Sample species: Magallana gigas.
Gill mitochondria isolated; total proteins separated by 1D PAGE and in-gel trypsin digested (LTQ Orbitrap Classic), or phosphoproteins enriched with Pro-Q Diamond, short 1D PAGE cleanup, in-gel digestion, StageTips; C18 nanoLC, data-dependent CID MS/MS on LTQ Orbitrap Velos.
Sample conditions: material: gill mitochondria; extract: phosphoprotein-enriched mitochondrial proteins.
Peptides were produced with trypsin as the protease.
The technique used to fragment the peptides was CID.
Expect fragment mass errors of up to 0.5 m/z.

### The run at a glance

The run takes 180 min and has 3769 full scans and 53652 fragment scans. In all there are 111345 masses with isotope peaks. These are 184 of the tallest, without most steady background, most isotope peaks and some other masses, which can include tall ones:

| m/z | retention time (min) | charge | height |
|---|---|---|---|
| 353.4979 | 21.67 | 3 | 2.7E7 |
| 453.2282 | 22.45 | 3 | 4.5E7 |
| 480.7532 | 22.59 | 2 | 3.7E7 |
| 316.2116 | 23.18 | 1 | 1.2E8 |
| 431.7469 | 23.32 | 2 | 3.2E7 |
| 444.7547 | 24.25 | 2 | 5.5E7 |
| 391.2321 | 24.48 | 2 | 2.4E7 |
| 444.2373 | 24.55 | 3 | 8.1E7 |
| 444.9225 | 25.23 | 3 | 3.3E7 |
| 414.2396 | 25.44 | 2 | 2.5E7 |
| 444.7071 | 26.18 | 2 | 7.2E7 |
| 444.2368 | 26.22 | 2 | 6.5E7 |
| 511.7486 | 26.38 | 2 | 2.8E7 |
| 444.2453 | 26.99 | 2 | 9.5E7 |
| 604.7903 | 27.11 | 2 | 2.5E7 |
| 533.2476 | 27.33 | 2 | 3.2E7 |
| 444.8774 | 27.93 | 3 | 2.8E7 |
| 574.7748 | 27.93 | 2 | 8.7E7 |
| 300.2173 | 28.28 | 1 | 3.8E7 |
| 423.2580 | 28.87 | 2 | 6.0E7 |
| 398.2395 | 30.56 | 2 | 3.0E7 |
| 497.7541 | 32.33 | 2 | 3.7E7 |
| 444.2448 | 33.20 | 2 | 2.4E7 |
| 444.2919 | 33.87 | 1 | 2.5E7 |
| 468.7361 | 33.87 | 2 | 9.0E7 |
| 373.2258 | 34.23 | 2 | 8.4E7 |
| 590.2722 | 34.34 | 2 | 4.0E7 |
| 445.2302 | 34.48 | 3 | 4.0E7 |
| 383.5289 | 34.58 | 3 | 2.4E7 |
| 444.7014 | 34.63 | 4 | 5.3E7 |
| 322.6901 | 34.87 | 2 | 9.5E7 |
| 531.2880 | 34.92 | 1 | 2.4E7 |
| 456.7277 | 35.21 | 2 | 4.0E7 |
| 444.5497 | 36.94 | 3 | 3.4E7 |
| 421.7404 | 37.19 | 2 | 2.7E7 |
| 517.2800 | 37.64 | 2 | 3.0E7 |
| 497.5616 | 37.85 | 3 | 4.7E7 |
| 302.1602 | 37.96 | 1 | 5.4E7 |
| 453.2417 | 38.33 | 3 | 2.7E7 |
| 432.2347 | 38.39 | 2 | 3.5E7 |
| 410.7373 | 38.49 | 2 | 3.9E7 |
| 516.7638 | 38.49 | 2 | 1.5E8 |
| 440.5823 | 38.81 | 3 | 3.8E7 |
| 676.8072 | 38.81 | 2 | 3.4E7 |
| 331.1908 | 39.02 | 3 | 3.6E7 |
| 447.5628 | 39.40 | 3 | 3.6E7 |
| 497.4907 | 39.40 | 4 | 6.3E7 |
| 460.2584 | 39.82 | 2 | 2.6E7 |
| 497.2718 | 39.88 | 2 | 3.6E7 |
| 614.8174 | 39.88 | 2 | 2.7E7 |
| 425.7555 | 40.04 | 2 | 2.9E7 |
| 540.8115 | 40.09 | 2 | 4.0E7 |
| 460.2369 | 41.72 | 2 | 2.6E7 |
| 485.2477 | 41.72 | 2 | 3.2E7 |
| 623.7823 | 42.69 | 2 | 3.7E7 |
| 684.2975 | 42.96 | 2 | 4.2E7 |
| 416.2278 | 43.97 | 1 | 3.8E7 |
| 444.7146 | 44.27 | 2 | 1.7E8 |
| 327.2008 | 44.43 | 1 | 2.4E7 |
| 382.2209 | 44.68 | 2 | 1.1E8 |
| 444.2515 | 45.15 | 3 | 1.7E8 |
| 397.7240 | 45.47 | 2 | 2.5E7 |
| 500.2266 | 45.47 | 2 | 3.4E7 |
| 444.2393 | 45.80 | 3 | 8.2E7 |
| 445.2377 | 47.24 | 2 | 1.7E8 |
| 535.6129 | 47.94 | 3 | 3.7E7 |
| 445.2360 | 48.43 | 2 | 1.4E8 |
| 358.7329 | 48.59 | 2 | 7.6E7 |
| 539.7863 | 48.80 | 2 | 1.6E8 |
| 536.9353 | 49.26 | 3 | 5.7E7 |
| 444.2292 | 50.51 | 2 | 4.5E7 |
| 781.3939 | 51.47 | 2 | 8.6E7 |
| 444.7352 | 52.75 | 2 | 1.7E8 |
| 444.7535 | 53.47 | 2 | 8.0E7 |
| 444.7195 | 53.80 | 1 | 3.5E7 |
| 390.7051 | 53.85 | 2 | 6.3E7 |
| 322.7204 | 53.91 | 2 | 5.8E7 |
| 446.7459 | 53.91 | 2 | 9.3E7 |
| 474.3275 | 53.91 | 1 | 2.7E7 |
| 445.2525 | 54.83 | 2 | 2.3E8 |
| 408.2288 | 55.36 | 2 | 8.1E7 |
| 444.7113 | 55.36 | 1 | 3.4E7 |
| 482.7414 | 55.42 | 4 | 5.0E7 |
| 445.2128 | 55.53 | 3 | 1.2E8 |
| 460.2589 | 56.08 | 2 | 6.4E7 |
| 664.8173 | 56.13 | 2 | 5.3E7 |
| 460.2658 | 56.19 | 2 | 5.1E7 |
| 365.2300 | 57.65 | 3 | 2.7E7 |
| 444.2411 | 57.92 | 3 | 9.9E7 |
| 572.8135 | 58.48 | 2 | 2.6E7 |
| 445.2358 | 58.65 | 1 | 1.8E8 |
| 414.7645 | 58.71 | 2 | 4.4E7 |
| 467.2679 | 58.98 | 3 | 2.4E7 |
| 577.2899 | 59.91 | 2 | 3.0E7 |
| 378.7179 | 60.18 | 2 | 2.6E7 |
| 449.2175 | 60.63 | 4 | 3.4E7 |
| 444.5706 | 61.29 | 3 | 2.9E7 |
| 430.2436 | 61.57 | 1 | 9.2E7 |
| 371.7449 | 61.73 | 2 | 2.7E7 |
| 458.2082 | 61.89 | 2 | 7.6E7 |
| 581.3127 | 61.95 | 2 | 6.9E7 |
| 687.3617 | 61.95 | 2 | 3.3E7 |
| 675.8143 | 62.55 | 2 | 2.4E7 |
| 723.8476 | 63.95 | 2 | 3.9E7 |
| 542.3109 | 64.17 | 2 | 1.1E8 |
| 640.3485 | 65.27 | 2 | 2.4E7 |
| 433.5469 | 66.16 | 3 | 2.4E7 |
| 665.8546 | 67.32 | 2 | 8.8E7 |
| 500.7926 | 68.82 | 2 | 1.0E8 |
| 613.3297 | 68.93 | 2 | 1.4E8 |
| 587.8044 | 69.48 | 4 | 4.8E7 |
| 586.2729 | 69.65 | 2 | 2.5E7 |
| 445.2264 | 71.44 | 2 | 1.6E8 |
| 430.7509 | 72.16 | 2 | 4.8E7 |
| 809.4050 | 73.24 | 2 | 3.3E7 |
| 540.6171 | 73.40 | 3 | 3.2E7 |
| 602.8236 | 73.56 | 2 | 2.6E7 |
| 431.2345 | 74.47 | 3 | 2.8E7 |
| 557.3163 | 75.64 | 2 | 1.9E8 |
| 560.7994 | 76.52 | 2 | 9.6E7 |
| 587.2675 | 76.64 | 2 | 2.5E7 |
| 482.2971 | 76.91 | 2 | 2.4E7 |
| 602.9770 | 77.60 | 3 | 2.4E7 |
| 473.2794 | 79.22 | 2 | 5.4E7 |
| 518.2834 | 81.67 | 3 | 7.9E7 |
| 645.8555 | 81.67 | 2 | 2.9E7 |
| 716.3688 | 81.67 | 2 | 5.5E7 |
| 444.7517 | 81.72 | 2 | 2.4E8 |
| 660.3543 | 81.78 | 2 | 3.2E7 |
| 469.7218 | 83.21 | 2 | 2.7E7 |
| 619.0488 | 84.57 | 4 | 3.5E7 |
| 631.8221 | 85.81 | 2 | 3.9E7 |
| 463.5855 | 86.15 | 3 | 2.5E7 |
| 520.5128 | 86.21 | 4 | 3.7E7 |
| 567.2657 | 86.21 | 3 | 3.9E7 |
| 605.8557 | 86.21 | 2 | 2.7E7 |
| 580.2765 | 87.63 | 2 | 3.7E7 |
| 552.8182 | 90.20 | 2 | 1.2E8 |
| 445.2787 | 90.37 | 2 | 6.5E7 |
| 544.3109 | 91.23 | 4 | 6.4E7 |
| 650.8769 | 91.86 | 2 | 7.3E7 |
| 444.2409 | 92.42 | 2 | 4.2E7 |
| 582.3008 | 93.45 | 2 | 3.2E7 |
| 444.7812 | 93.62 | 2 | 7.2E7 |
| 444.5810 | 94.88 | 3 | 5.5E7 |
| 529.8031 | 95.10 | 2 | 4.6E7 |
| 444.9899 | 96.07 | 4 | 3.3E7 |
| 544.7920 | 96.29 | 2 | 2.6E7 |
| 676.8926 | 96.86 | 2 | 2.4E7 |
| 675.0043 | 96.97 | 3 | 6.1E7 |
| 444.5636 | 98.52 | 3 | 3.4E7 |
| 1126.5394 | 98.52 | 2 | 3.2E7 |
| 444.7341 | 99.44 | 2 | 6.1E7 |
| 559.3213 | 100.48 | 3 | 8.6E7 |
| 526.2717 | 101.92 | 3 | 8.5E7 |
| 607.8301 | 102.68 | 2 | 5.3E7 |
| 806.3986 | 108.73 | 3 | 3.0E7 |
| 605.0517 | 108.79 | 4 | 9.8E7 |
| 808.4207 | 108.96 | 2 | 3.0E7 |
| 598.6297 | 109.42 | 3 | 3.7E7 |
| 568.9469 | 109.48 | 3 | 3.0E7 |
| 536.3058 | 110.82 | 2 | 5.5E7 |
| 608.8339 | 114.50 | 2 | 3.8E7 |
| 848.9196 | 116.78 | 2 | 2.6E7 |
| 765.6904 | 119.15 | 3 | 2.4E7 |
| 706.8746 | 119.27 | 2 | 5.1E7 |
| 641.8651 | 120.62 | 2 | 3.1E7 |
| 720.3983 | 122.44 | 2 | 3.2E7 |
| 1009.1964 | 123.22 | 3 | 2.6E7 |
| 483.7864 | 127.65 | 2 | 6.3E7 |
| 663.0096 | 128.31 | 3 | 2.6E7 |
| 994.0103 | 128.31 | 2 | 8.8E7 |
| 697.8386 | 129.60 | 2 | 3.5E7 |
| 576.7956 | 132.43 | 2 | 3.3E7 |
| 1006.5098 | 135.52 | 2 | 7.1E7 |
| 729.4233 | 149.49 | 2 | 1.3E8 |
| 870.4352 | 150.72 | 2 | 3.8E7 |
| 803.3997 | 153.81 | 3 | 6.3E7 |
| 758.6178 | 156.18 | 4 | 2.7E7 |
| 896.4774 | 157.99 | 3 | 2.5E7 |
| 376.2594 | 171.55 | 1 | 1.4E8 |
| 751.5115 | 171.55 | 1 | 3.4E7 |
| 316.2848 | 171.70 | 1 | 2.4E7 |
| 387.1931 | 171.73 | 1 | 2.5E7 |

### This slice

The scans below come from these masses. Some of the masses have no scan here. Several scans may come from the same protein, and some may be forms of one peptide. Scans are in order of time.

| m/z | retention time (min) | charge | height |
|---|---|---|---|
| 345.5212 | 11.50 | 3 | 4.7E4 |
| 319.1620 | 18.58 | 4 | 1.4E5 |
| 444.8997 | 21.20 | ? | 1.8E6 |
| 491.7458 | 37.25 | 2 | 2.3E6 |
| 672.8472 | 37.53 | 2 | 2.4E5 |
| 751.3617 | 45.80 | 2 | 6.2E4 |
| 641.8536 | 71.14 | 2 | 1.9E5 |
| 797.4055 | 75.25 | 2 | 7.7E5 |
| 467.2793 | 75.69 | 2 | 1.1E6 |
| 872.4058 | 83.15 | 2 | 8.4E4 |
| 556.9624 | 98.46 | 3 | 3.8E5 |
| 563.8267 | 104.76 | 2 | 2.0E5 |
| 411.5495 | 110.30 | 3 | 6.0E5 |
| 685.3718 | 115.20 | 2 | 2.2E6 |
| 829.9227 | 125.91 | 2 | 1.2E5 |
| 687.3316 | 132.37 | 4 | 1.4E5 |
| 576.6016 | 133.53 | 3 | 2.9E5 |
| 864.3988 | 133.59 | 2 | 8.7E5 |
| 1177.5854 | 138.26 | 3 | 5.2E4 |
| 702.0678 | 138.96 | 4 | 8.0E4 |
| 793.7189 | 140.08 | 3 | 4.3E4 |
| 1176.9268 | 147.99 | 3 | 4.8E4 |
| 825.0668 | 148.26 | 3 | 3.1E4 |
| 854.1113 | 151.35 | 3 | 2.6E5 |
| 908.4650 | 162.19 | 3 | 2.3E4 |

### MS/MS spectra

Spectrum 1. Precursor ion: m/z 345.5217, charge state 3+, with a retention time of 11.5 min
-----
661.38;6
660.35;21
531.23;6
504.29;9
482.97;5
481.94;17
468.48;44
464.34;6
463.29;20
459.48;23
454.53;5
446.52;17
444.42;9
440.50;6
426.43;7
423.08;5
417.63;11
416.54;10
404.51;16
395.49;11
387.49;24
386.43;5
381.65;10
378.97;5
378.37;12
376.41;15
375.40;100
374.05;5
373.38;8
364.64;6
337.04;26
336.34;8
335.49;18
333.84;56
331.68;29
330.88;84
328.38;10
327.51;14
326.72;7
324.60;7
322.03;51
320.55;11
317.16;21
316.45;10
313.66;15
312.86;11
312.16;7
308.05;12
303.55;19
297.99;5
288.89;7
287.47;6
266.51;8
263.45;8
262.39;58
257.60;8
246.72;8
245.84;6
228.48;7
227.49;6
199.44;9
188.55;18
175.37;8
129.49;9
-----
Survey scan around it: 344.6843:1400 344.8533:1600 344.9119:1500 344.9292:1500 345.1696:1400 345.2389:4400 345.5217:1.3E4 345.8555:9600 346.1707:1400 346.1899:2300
Assigned peaks: 175.37 -> y1, 262.39 -> y2, 375.40 -> y3, 504.29 -> y4, 404.51 -> y7²⁺, 468.48 -> y8²⁺, 228.48 -> b2, 444.42 -> b4, 266.51 -> b5²⁺, 660.35 -> b6, 330.88 -> b6²⁺, 387.49 -> b7²⁺, 322.03 -> b6-H2O²⁺, 376.41 -> y3 iso1, 661.38 -> b6 iso1
Interpretation: VKTDSELSR, low; QVFREEVK, very low

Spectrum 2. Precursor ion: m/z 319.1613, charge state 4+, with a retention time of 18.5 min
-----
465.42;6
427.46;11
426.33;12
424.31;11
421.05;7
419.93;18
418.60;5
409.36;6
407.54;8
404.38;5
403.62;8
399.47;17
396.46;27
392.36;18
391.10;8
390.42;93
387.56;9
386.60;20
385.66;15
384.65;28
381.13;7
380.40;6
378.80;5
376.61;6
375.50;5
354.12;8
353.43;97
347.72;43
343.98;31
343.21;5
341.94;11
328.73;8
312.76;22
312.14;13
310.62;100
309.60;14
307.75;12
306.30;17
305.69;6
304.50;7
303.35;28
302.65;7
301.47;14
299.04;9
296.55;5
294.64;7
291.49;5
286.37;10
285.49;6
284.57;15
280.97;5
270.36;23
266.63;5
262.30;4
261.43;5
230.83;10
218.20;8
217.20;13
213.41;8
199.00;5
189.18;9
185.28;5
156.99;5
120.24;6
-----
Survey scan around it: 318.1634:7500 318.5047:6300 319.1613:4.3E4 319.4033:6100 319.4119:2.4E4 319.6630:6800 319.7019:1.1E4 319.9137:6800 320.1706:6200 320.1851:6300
Assigned peaks: 312.14 -> y2, 426.33 -> y3, 343.98 -> y5²⁺, 310.62 -> y7³⁺, 353.43 -> y8³⁺, 217.20 -> b2, 230.83 -> b4²⁺, 189.18 -> a2, 120.24 -> Imm-F
Interpretation: SEKDQFINHR, very high
From: Reticulocalbin-3 (CGI_10008850, K1PH89, Magallana gigas)

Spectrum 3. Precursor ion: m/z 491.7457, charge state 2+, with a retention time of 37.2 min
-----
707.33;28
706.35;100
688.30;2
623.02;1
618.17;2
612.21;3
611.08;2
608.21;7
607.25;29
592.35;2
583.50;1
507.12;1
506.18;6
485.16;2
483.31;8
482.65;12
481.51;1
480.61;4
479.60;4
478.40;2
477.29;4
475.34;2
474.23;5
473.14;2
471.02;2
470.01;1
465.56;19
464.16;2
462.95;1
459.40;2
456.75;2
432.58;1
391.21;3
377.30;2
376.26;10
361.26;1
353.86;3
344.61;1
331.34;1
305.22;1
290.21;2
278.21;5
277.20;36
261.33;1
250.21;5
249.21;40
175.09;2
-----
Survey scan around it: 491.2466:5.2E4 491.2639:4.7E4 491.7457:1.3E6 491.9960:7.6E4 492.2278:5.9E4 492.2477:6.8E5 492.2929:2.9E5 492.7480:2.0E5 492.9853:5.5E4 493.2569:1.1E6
Assigned peaks: 290.21 -> y2, 391.21 -> y3, 506.18 -> y4, 607.25 -> y5, 706.35 -> y6, 353.86 -> y6²⁺, 277.20 -> b2, 376.26 -> b3, 477.29 -> b4, 249.21 -> a2, 482.65 -> prec-H2O²⁺, 377.30 -> b3 iso1, 507.12 -> y4 iso1, 608.21 -> y5 iso1, 707.33 -> y6 iso1
Interpretation: YIVTDTDR, very high
From: Reticulocalbin-3 (CGI_10008850, K1PH89, Magallana gigas)

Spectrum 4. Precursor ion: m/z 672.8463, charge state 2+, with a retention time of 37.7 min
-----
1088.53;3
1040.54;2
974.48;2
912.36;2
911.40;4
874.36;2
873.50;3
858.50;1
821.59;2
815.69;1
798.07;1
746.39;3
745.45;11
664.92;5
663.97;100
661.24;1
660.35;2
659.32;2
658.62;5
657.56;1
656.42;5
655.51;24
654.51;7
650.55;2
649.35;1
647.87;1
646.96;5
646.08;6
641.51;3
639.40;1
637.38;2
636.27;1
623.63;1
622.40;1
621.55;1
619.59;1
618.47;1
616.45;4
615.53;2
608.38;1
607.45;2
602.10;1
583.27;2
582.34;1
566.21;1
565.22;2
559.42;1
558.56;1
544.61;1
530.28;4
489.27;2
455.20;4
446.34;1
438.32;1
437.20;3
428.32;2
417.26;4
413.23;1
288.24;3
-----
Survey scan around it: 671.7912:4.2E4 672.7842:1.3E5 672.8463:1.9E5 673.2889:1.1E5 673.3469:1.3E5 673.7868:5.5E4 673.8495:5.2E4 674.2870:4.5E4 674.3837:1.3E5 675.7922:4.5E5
Assigned peaks: 288.24 -> y2, 417.26 -> y3, 530.28 -> y4, 745.45 -> y6, 873.50 -> y7, 437.20 -> y7²⁺, 1088.53 -> y9, 641.51 -> y5-NH3, 455.20 -> b4-NH3, 911.40 -> b8-NH3, 663.97 -> prec-H2O²⁺, 746.39 -> y6 iso1, 874.36 -> y7 iso1, 912.36 -> b8-NH3 iso1
Interpretation: QQNTQSQLELR, very high
From: FYVE-type domain-containing protein (A0A8W8KK63, Magallana gigas)

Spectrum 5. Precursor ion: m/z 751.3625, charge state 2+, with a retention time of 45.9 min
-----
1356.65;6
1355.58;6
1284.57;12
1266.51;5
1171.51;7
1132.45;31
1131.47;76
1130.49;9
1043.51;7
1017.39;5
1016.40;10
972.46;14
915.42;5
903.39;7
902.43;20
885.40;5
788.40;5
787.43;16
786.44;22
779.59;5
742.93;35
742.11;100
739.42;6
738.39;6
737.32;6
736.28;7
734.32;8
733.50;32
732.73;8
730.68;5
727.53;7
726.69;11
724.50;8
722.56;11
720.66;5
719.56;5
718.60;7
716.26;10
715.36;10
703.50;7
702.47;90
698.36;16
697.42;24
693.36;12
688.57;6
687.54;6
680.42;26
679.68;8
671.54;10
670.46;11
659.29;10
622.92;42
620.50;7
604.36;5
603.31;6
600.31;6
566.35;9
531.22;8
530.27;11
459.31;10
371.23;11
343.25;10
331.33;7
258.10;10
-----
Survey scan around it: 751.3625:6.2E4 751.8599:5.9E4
Assigned peaks: 331.33 -> y3, 459.31 -> y4, 530.27 -> y5, 659.29 -> y6, 787.43 -> y7, 902.43 -> y8, 1131.47 -> y10, 566.35 -> y10²⁺, 622.92 -> y11²⁺, 680.42 -> y12²⁺, 258.10 -> b3, 371.23 -> b4, 600.31 -> b6, 715.36 -> b7, 972.46 -> b9, 1043.51 -> b10, 1171.51 -> b11, 1284.57 -> b12, 1355.58 -> b13, 885.40 -> y8-NH3, 1266.51 -> b12-H2O, 343.25 -> a4, 742.11 -> prec-H2O²⁺, 788.40 -> y7 iso1, 903.39 -> y8 iso1, 1132.45 -> y10 iso1, 1356.65 -> b13 iso1
Interpretation: AADLNN(+0.98)DQEAQIAK, low; AADLN(+0.98)NDQEAQIAK, low
From: Hsp90 chaperone protein kinase-targeting subunit (A0A8W8JDB6, Magallana gigas)

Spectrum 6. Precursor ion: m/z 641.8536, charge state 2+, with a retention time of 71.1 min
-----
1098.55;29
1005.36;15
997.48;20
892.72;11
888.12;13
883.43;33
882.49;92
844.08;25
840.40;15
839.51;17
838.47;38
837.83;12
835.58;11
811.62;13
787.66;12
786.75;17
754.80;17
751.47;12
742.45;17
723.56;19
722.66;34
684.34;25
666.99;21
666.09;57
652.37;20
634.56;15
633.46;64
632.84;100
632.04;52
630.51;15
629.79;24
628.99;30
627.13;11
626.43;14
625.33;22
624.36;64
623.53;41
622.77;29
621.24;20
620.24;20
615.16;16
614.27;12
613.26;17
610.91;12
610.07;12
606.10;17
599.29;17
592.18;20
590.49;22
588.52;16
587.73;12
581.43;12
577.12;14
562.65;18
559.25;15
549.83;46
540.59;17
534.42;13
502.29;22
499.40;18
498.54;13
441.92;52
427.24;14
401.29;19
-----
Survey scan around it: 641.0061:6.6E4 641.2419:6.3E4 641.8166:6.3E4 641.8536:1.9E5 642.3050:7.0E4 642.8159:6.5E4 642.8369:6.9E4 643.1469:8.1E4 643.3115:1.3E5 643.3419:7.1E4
Assigned peaks: 684.34 -> y6, 882.49 -> y8, 441.92 -> y8²⁺, 997.48 -> y9, 499.40 -> y9²⁺, 1098.55 -> y10, 549.83 -> y10²⁺, 401.29 -> b4, 599.29 -> b6, 632.84 -> prec-H2O²⁺, 883.43 -> y8 iso1
Interpretation: AITDPTPELVAR, very high
From: FYVE-type domain-containing protein (A0A8W8KK63, Magallana gigas)

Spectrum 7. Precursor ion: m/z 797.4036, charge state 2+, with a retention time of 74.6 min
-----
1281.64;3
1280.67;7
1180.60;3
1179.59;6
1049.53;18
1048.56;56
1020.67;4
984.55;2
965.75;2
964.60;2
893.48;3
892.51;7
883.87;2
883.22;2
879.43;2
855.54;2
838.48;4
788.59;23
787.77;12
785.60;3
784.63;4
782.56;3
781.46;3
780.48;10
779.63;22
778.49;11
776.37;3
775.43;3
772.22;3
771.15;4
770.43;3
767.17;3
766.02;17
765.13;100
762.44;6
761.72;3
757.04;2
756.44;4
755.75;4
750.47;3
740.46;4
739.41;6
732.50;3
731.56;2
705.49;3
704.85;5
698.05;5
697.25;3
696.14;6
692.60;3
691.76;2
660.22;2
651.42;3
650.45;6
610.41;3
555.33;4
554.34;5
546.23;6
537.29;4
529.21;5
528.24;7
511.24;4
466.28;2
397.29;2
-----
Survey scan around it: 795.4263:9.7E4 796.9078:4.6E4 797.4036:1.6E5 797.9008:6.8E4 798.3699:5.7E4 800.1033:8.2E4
Assigned peaks: 610.41 -> y5, 1048.56 -> y9, 1179.59 -> y10, 1280.67 -> y11, 546.23 -> b5, 756.44 -> b7, 855.54 -> b8, 984.55 -> b9, 528.24 -> b5-H2O, 788.59 -> prec-H2O²⁺, 1049.53 -> y9 iso1, 1180.60 -> y10 iso1, 1281.64 -> y11 iso1
Interpretation: NAQTMPLVEYTAQK, very high
From: Small ribosomal subunit protein uS2m (A0A8W8KRE3, Magallana gigas)

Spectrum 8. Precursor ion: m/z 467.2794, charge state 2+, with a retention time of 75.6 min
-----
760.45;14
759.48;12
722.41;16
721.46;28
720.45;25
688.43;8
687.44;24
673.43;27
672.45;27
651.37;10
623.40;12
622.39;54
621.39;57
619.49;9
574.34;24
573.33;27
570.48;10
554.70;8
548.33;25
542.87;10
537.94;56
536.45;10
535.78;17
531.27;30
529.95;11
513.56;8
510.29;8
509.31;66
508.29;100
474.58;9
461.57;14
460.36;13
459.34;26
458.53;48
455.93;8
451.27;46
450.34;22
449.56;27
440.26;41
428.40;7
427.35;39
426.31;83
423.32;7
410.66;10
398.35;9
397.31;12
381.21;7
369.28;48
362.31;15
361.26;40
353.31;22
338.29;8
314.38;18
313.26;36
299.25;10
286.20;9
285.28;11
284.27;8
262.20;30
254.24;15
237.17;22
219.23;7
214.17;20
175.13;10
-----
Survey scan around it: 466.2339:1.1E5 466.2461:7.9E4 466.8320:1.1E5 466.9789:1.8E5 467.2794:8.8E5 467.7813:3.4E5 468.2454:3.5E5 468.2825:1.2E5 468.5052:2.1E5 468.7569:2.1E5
Assigned peaks: 175.13 -> y1, 262.20 -> y2, 361.26 -> y3, 508.29 -> y4, 621.39 -> y5, 720.45 -> y6, 214.17 -> b3, 313.26 -> b4, 426.31 -> b5, 573.33 -> b6, 672.45 -> b7, 759.48 -> b8, 458.53 -> prec-H2O²⁺
Interpretation: GGVVLFVSR, very high
From: Small ribosomal subunit protein uS2m (A0A8W8KRE3, Magallana gigas)

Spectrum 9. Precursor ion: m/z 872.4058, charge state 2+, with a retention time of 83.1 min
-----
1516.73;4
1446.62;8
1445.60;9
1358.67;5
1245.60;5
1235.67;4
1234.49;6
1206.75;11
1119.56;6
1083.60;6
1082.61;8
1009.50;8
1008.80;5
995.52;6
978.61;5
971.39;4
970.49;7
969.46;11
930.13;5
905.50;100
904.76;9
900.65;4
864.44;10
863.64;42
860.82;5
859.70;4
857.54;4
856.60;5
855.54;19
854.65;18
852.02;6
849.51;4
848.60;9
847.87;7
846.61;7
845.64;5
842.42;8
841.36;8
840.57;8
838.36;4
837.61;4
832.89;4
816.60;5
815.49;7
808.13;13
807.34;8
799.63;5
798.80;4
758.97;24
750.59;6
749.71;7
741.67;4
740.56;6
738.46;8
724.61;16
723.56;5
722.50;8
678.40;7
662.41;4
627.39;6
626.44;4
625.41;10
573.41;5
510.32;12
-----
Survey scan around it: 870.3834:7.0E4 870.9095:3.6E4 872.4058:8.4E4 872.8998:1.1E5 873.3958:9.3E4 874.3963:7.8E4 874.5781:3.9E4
Assigned peaks: 510.32 -> y4, 625.41 -> y5, 738.46 -> y6, 995.52 -> y8, 1358.67 -> y11, 1445.60 -> y12, 1516.73 -> y13, 758.97 -> y13²⁺, 815.49 -> y14²⁺, 1119.56 -> b10, 1234.49 -> b11, 863.64 -> prec-H2O²⁺, 626.44 -> y5 iso1, 1235.67 -> b11 iso1, 1446.62 -> y12 iso1
Interpretation: NLASSM(+15.99)EQELDSTFR, high
From: Uncharacterized protein (A0A8W8IP63, Magallana gigas)

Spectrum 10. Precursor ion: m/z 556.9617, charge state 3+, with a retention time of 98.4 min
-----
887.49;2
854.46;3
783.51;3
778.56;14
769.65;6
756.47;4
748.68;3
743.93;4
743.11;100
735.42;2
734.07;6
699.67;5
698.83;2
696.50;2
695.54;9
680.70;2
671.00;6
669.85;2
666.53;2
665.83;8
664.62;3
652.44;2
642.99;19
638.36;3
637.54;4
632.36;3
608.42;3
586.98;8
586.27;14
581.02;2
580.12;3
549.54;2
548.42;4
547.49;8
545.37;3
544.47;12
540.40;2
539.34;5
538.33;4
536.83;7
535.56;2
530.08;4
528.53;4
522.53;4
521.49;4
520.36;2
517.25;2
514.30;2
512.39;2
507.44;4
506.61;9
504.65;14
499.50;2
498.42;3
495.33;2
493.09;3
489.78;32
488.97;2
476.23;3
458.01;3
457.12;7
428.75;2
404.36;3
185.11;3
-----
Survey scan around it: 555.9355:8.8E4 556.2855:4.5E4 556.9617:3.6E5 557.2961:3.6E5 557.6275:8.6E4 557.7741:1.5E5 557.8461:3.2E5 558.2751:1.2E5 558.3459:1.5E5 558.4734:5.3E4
Assigned peaks: 514.30 -> y4, 586.27 -> y9²⁺, 642.99 -> y10²⁺, 743.11 -> y12²⁺, 778.56 -> y13²⁺, 185.11 -> b2, 498.42 -> b5, 489.78 -> y12-H2O³⁺
Interpretation: LASLIWTEQLSDHR, very high
From: Uncharacterized protein (A0A8W8IP63, Magallana gigas)

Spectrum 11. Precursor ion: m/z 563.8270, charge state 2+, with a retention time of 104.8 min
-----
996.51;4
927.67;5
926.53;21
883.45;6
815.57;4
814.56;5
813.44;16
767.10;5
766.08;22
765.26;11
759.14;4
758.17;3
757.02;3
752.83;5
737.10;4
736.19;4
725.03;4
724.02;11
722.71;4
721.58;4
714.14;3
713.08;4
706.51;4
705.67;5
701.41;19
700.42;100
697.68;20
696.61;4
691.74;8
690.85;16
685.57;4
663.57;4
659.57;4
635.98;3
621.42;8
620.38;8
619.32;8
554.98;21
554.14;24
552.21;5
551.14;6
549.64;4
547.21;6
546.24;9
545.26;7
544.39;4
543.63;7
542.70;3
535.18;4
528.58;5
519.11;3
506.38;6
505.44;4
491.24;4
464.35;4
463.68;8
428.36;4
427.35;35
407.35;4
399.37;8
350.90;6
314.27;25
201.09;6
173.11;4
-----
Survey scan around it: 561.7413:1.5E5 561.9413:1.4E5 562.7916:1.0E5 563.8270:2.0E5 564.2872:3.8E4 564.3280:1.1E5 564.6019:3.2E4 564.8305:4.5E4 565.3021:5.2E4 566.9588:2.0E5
Assigned peaks: 700.42 -> y6, 813.44 -> y7, 926.53 -> y8, 201.09 -> b2, 314.27 -> b3, 427.35 -> b4, 506.38 -> b5-H2O, 173.11 -> a2, 399.37 -> a4, 428.36 -> b4 iso1, 701.41 -> y6 iso1, 814.56 -> y7 iso1, 927.67 -> y8 iso1
Interpretation: SILLPELDAR, high
From: Uncharacterized protein (A0A8W8IP63, Magallana gigas)

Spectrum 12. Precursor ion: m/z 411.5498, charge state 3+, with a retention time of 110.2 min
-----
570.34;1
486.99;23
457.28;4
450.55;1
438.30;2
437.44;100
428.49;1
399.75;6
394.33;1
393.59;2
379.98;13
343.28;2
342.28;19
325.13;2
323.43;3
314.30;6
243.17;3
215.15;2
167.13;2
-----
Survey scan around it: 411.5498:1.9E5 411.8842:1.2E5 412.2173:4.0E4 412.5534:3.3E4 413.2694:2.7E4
Assigned peaks: 323.43 -> y5²⁺, 379.98 -> y6²⁺, 437.44 -> y7²⁺, 486.99 -> y8²⁺, 314.30 -> y5-H2O²⁺, 243.17 -> b2-H2O, 342.28 -> b3-H2O, 457.28 -> b4-H2O
Interpretation: EMVDLHTLFK, high
From: Small ribosomal subunit protein uS2m (A0A8W8KRE3, Magallana gigas)

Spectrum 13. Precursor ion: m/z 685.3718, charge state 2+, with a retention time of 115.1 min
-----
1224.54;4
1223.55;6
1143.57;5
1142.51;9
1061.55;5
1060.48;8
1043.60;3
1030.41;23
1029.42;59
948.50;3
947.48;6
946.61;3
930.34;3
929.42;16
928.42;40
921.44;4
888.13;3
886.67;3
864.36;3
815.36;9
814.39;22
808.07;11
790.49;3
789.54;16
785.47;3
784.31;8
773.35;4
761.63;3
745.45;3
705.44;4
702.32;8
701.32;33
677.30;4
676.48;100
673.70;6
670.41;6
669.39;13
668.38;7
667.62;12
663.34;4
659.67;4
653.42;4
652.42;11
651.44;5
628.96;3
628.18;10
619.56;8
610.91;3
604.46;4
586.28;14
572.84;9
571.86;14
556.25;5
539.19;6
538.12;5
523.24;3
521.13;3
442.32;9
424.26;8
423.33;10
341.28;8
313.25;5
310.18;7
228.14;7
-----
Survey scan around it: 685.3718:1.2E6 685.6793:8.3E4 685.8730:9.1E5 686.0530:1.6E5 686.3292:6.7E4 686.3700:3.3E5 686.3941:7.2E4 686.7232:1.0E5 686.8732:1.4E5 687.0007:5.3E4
Assigned peaks: 310.18 -> y2, 423.33 -> y3, 586.28 -> y4, 701.32 -> y5, 814.39 -> y6, 928.42 -> y7, 1029.42 -> y8, 1142.51 -> y9, 571.86 -> y9²⁺, 628.18 -> y10²⁺, 228.14 -> b3, 341.28 -> b4, 442.32 -> b5, 556.25 -> b6, 669.39 -> b7, 784.31 -> b8, 947.48 -> b9, 1060.48 -> b10, 1223.55 -> b11, 538.12 -> b6-H2O, 539.19 -> b6-NH3, 651.44 -> b7-H2O, 652.42 -> b7-NH3, 1043.60 -> b10-NH3, 313.25 -> a4, 676.48 -> prec-H2O²⁺, 653.42 -> b7-NH3 iso1, 670.41 -> b7 iso1, 702.32 -> y5 iso1, 785.47 -> b8 iso1, 815.36 -> y6 iso1, 948.50 -> b9 iso1, 1030.41 -> y8 iso1, 1061.55 -> b10 iso1, 1143.57 -> y9 iso1, 1224.54 -> b11 iso1
Interpretation: GGLLTNIDYLYK, very high
From: Small ribosomal subunit protein uS2m (A0A8W8KRE3, Magallana gigas)

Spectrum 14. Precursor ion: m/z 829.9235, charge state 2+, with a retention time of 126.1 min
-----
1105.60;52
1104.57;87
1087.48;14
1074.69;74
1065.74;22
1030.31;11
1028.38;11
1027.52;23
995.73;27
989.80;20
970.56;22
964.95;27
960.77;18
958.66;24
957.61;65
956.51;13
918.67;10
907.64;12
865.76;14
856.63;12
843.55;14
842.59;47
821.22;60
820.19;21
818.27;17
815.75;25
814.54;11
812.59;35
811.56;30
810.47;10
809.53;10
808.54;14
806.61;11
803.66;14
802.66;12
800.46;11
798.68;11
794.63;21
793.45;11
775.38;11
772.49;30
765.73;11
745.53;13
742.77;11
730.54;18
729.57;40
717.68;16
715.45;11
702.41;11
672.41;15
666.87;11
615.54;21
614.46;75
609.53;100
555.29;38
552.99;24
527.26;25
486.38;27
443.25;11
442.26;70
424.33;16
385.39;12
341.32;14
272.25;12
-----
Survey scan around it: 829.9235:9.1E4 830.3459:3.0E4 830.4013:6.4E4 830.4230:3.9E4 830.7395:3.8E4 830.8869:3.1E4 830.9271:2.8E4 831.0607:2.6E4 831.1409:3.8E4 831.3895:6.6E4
Assigned peaks: 272.25 -> y2, 385.39 -> y3, 486.38 -> y4, 614.46 -> y5, 729.57 -> y6, 842.59 -> y7, 957.61 -> y8, 1104.57 -> y9, 552.99 -> y9²⁺, 609.53 -> y10²⁺, 717.68 -> y12²⁺, 442.26 -> b4, 555.29 -> b5, 702.41 -> b6, 800.46 -> b7-NH3, 1027.52 -> b9-H2O, 527.26 -> a5, 821.22 -> prec-H2O²⁺, 443.25 -> b4 iso1, 615.54 -> y5 iso1, 730.54 -> y6 iso1, 843.55 -> y7 iso1, 958.66 -> y8 iso1, 1028.38 -> b9-H2O iso1, 1105.60 -> y9 iso1
Interpretation: (-17.03)-QNTDIFDLDKTLPR, very high
From: Small ribosomal subunit protein uS2m (A0A8W8KRE3, Magallana gigas)

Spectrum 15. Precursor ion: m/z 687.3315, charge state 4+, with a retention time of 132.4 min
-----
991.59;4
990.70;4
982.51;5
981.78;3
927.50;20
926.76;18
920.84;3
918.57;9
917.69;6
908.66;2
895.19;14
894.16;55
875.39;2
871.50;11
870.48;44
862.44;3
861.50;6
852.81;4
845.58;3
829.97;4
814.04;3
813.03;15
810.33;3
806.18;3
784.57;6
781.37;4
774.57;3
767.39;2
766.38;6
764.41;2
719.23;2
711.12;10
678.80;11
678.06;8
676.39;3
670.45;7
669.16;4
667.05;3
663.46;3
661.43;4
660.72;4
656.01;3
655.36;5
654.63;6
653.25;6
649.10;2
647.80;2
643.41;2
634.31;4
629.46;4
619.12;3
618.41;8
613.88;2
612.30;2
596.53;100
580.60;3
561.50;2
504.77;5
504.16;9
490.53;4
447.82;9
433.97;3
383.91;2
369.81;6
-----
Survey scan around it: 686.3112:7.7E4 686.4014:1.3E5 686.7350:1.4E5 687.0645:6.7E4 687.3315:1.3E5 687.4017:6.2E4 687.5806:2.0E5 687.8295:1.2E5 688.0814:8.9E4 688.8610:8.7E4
Assigned peaks: 870.48 -> y15²⁺, 618.41 -> y16³⁺, 678.80 -> b5, 504.16 -> b8²⁺, 447.82 -> y7²⁺ or b7²⁺, 813.03 -> b14²⁺ or y21-H2O³⁺, 894.16 -> b7 or y7, 926.76 -> b16²⁺ or y16²⁺
Interpretation: C(+57.02)MVQC(+57.02)SQLSTGKPM(+15.99)IDLTRTFQ(+0.98)K, very low; C(+57.02)MVQC(+57.02)SQLSTGKPM(+15.99)IDLTR(+0.98)TFQK, very low
From: Vacuolar protein sorting-associated protein 53 homolog (CGI_10024530, K1Q8K0, Magallana gigas), if the peptide is right

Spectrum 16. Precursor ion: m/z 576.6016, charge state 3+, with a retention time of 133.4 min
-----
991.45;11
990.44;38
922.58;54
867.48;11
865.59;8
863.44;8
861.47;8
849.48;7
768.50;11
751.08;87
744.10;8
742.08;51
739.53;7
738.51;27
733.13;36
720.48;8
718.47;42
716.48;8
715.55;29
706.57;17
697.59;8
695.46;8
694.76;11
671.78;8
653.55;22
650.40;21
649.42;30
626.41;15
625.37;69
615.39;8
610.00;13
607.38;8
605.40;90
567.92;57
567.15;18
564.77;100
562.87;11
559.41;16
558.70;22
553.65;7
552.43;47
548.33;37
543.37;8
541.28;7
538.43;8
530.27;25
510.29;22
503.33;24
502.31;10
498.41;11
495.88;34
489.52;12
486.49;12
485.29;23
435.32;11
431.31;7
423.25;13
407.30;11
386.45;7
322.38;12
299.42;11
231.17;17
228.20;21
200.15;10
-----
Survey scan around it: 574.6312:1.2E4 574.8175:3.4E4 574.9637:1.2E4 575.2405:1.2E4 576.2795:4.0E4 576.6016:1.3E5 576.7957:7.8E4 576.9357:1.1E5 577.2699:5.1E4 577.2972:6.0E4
Relative to scan 9, the neutral mass is about 16.01 Da lighter. Shared peaks include that scan's y4, y5 and y6. Moved by the same mass, divided by the ion's charge: scan 9's y13²⁺ to 751.08.
Assigned peaks: 423.25 -> y3, 510.29 -> y4, 625.37 -> y5, 738.51 -> y6, 867.48 -> y7, 498.41 -> y8²⁺, 562.87 -> y9²⁺, 671.78 -> y11²⁺, 715.55 -> y12²⁺, 751.08 -> y13²⁺, 228.20 -> b2, 861.47 -> b8, 431.31 -> b8²⁺, 990.44 -> b9, 495.88 -> b9²⁺, 552.43 -> b10²⁺, 610.00 -> b11²⁺, 653.55 -> b12²⁺, 849.48 -> y7-H2O, 543.37 -> b10-H2O²⁺, 768.50 -> b14-H2O²⁺, 200.15 -> a2, 626.41 -> y5 iso1, 739.53 -> y6 iso1, 991.45 -> b9 iso1
Interpretation: NLASSMEQELDSTFR, very high
From: Uncharacterized protein (A0A8W8IP63, Magallana gigas)

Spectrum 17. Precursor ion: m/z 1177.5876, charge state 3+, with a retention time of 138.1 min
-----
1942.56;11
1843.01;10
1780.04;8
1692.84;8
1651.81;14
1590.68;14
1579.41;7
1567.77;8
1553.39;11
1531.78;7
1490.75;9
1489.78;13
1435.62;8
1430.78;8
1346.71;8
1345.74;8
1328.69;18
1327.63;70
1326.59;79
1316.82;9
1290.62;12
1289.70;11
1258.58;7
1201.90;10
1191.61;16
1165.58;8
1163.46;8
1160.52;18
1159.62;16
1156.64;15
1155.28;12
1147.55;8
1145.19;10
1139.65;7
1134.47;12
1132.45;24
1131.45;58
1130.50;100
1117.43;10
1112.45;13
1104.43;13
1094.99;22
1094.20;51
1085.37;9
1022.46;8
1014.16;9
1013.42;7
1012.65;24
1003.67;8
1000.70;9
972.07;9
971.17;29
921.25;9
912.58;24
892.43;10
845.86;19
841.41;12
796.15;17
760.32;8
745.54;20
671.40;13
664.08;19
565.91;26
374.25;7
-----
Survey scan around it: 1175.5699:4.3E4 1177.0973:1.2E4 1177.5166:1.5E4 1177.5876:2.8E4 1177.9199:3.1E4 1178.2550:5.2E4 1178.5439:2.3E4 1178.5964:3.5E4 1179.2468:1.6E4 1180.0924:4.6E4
Assigned peaks: 1130.50 -> y11, 565.91 -> y11²⁺, 1326.59 -> y13, 664.08 -> y13²⁺, 1489.78 -> y14, 745.54 -> y14²⁺, 1590.68 -> y15, 796.15 -> y15²⁺, 845.86 -> y16²⁺, 1345.74 -> y25²⁺, 1430.78 -> y27²⁺, 1579.41 -> y30²⁺, 671.40 -> b6, 841.41 -> b8, 921.25 -> b17²⁺, 971.17 -> b18²⁺, 1112.45 -> y11-H2O, 1012.65 -> b19-H2O²⁺, 1094.20 -> b20-H2O²⁺, 912.58 -> a9 or b17-H2O²⁺, 1131.45 -> y11 iso1, 1327.63 -> y13 iso1, 1490.75 -> y14 iso1
Interpretation: M(+15.99)LIPTVGIVDSNC(+57.02)NPTLVTYPVPGNDDSLDAVK, high
From: Small ribosomal subunit protein uS2m (A0A8W8KRE3, Magallana gigas)

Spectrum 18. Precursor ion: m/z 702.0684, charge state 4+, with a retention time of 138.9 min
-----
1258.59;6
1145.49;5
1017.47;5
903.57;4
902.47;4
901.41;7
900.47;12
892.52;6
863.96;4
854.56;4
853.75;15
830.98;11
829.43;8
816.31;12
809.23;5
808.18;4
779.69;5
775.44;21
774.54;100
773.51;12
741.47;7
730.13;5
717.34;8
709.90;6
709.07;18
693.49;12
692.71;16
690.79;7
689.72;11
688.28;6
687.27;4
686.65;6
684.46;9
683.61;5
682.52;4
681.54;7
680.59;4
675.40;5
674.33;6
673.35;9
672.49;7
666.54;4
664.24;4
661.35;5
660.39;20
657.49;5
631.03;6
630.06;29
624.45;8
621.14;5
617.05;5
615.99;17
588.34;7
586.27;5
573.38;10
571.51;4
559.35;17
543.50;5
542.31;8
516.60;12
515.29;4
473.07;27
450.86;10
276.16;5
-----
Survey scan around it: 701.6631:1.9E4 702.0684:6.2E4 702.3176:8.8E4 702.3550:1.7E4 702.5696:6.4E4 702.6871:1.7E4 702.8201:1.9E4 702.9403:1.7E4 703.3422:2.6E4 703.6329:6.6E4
Assigned peaks: 276.16 -> y2, 829.43 -> y7, 660.39 -> y11²⁺, 709.07 -> y12²⁺, 774.54 -> y13²⁺, 516.60 -> y13³⁺, 830.98 -> y14²⁺, 816.31 -> y20³⁺, 853.75 -> y21³⁺, 717.34 -> b6, 1145.49 -> b9, 573.38 -> b9²⁺, 1258.59 -> b10, 630.06 -> b10²⁺, 588.34 -> y5-NH3, 473.07 -> y12³⁺ or y8²⁺
Interpretation: MDLEEVKNWIMPPDYDHSEAETR, very high
From: Reticulocalbin-3 (CGI_10008850, K1PH89, Magallana gigas)

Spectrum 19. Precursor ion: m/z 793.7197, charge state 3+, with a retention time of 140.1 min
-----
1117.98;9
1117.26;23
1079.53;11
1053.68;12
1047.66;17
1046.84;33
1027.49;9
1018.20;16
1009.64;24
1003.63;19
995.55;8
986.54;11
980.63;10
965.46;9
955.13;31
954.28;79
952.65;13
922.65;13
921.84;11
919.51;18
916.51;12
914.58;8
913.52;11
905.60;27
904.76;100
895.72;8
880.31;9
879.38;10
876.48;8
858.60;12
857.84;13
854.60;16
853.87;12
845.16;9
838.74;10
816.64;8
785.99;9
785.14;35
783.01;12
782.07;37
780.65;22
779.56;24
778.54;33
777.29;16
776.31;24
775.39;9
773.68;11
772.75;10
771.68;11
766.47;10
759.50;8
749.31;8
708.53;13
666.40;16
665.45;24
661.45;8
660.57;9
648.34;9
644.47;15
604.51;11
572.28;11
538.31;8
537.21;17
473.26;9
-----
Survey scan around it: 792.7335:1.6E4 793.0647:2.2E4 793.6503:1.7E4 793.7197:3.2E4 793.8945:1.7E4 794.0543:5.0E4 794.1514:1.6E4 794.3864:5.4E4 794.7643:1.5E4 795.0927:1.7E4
Assigned peaks: 537.21 -> y4, 665.45 -> y5, 778.54 -> y6, 1079.53 -> y8, 904.76 -> y14²⁺, 954.28 -> y15²⁺, 1018.20 -> y16²⁺, 1046.84 -> y17²⁺, 473.26 -> b5, 572.28 -> b6, 708.53 -> b13²⁺, 1003.63 -> b17²⁺, 1117.26 -> b19²⁺, 538.31 -> y4 iso1
Interpretation: DGDGQVTEQELKDWIQYVQK, very high
From: Reticulocalbin-3 (CGI_10008850, K1PH89, Magallana gigas)

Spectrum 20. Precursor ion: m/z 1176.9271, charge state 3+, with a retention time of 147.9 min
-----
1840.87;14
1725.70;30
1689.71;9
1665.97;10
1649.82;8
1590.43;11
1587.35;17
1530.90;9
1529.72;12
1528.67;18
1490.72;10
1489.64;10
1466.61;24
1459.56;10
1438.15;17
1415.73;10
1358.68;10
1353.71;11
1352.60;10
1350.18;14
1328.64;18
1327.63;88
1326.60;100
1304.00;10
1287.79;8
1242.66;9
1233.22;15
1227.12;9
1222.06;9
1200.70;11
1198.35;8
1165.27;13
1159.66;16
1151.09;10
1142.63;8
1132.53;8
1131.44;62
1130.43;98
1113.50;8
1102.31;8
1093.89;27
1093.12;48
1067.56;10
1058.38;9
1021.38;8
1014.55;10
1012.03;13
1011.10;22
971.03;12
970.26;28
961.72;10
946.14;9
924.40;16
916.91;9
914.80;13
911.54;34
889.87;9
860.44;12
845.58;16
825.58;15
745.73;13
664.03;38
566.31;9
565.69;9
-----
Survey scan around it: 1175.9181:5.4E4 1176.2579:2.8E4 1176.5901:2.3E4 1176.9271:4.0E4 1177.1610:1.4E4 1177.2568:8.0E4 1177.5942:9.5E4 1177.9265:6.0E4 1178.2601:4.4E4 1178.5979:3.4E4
Assigned peaks: no assignments
Interpretation: unassigned

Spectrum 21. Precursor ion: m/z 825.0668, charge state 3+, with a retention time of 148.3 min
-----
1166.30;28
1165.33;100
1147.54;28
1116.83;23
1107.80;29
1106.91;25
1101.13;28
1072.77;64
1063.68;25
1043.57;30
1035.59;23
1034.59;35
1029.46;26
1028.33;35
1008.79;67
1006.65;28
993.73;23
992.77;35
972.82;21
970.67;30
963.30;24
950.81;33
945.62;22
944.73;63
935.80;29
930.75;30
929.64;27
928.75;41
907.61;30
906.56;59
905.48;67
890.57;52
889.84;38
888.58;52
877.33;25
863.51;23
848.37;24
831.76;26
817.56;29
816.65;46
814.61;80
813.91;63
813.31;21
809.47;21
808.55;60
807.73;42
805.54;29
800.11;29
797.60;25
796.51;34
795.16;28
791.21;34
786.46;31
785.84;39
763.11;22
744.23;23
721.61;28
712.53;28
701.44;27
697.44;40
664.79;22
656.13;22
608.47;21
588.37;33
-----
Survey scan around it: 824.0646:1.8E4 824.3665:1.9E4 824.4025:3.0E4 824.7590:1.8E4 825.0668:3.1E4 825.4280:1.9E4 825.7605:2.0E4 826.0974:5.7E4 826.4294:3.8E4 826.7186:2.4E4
Assigned peaks: 1008.79 -> y9, 1101.13 -> y20²⁺, 588.37 -> b6, 928.75 -> b9, 950.81 -> b18²⁺, 1043.57 -> b20²⁺, 1107.80 -> b21²⁺, 929.64 -> b9 iso1
Interpretation: GKSEEGDPQESLHASFISEGQIK, very low
From: Translation initiation factor eIF2B subunit beta (CGI_10028873, K1RMS0, Magallana gigas), if the peptide is right

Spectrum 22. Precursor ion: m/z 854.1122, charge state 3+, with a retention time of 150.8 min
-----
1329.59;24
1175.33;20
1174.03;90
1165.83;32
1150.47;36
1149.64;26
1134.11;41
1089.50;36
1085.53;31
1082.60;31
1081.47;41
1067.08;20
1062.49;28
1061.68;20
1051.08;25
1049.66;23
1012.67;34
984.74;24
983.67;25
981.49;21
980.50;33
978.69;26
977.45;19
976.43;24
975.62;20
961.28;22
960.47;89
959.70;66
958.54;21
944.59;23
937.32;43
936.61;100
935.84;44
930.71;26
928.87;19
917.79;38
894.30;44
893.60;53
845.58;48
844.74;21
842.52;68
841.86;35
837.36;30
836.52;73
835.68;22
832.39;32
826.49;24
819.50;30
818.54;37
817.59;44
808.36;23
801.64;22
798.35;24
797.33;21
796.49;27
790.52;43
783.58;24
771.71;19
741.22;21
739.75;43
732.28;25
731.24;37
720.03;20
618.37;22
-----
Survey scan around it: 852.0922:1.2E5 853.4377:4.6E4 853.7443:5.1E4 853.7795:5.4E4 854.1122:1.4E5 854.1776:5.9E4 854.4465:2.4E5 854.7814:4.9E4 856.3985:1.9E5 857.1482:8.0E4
Assigned peaks: no assignments
Interpretation: unidentified

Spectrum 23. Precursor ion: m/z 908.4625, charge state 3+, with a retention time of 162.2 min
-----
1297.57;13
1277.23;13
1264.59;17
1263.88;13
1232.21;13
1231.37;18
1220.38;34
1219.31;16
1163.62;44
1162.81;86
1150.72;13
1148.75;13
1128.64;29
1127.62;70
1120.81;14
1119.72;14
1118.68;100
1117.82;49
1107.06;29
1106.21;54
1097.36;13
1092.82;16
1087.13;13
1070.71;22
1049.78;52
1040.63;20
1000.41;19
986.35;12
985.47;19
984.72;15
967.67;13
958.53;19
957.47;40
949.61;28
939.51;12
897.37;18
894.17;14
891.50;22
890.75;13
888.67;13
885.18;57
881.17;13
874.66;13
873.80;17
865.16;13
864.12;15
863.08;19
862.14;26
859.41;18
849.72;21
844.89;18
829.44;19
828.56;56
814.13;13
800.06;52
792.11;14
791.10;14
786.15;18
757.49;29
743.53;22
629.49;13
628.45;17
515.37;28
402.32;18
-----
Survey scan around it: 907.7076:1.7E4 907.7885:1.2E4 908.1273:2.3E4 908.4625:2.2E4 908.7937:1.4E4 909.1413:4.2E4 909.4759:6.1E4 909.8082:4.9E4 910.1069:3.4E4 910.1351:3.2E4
Assigned peaks: no assignments
Interpretation: unassigned

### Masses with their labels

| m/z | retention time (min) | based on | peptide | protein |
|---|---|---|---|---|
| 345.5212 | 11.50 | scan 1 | VKTDSELSR (only a guess) | - |
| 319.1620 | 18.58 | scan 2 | SEKDQFINHR | Reticulocalbin-3 (K1PH89) |
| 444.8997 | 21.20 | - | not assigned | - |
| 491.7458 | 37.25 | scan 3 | YIVTDTDR | Reticulocalbin-3 (K1PH89) |
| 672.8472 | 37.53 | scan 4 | QQNTQSQLELR | FYVE-type domain-containing protein (A0A8W8KK63) |
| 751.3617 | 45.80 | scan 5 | AADLNN(+0.98)DQEAQIAK (site uncertain) | Hsp90 chaperone protein kinase-targeting subunit (A0A8W8JDB6) |
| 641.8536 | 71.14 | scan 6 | AITDPTPELVAR | FYVE-type domain-containing protein (A0A8W8KK63) |
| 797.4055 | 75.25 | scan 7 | NAQTMPLVEYTAQK | Small ribosomal subunit protein uS2m (A0A8W8KRE3) |
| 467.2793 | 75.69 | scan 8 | GGVVLFVSR | Small ribosomal subunit protein uS2m (A0A8W8KRE3) |
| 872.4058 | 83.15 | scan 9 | NLASSM(+15.99)EQELDSTFR | Uncharacterized protein (A0A8W8IP63) |
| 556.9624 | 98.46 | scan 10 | LASLIWTEQLSDHR | Uncharacterized protein (A0A8W8IP63) |
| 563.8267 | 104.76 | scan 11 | SILLPELDAR | Uncharacterized protein (A0A8W8IP63) |
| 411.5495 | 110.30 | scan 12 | EMVDLHTLFK | Small ribosomal subunit protein uS2m (A0A8W8KRE3) |
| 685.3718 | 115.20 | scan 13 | GGLLTNIDYLYK | Small ribosomal subunit protein uS2m (A0A8W8KRE3) |
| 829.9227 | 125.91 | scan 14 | (-17.03)-QNTDIFDLDKTLPR | Small ribosomal subunit protein uS2m (A0A8W8KRE3) |
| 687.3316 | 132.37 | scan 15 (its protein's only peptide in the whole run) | C(+57.02)MVQC(+57.02)SQLSTGKPM(+15.99)IDLTRTFQ(+0.98)K (only a guess) | Vacuolar protein sorting-associated protein 53 homolog (K1Q8K0), if the peptide is right (rests on one peptide) |
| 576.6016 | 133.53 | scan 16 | NLASSMEQELDSTFR | Uncharacterized protein (A0A8W8IP63) |
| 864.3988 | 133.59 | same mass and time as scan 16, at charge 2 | NLASSMEQELDSTFR | Uncharacterized protein (A0A8W8IP63) |
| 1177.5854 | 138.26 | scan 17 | M(+15.99)LIPTVGIVDSNC(+57.02)NPTLVTYPVPGNDDSLDAVK | Small ribosomal subunit protein uS2m (A0A8W8KRE3) |
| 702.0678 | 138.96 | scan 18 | MDLEEVKNWIMPPDYDHSEAETR | Reticulocalbin-3 (K1PH89) |
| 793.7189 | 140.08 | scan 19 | DGDGQVTEQELKDWIQYVQK | Reticulocalbin-3 (K1PH89) |
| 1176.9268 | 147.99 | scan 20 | not assigned | - |
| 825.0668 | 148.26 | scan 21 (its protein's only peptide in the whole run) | GKSEEGDPQESLHASFISEGQIK (only a guess) | Translation initiation factor eIF2B subunit beta (K1RMS0), if the peptide is right (rests on one peptide) |
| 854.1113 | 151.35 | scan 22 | not assigned | - |
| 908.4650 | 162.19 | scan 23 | not assigned | - |

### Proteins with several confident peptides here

- Scans 2, 3, 18 and 19: 4 peptides of Reticulocalbin-3 (CGI_10008850, K1PH89, Magallana gigas). These scans cover residues 100-119, 121-128, 262-271 and 340-362 of its 406 residues.
- Scans 4 and 6: 2 peptides of FYVE-type domain-containing protein (A0A8W8KK63, Magallana gigas). These scans cover residues 502-513 and 640-650 of its 950 residues.
- Scans 7, 8, 12, 13, 14 and 17: 6 peptides of Small ribosomal subunit protein uS2m (A0A8W8KRE3, Magallana gigas). These scans cover residues 112-121, 146-159, 174-196, 208-219 and 250-282 of its 313 residues.
- Scans 9, 10, 11 and 16: 3 peptides of Uncharacterized protein (A0A8W8IP63, Magallana gigas). These scans cover residues 131-145, 1315-1324 and 2033-2046 of its 3625 residues.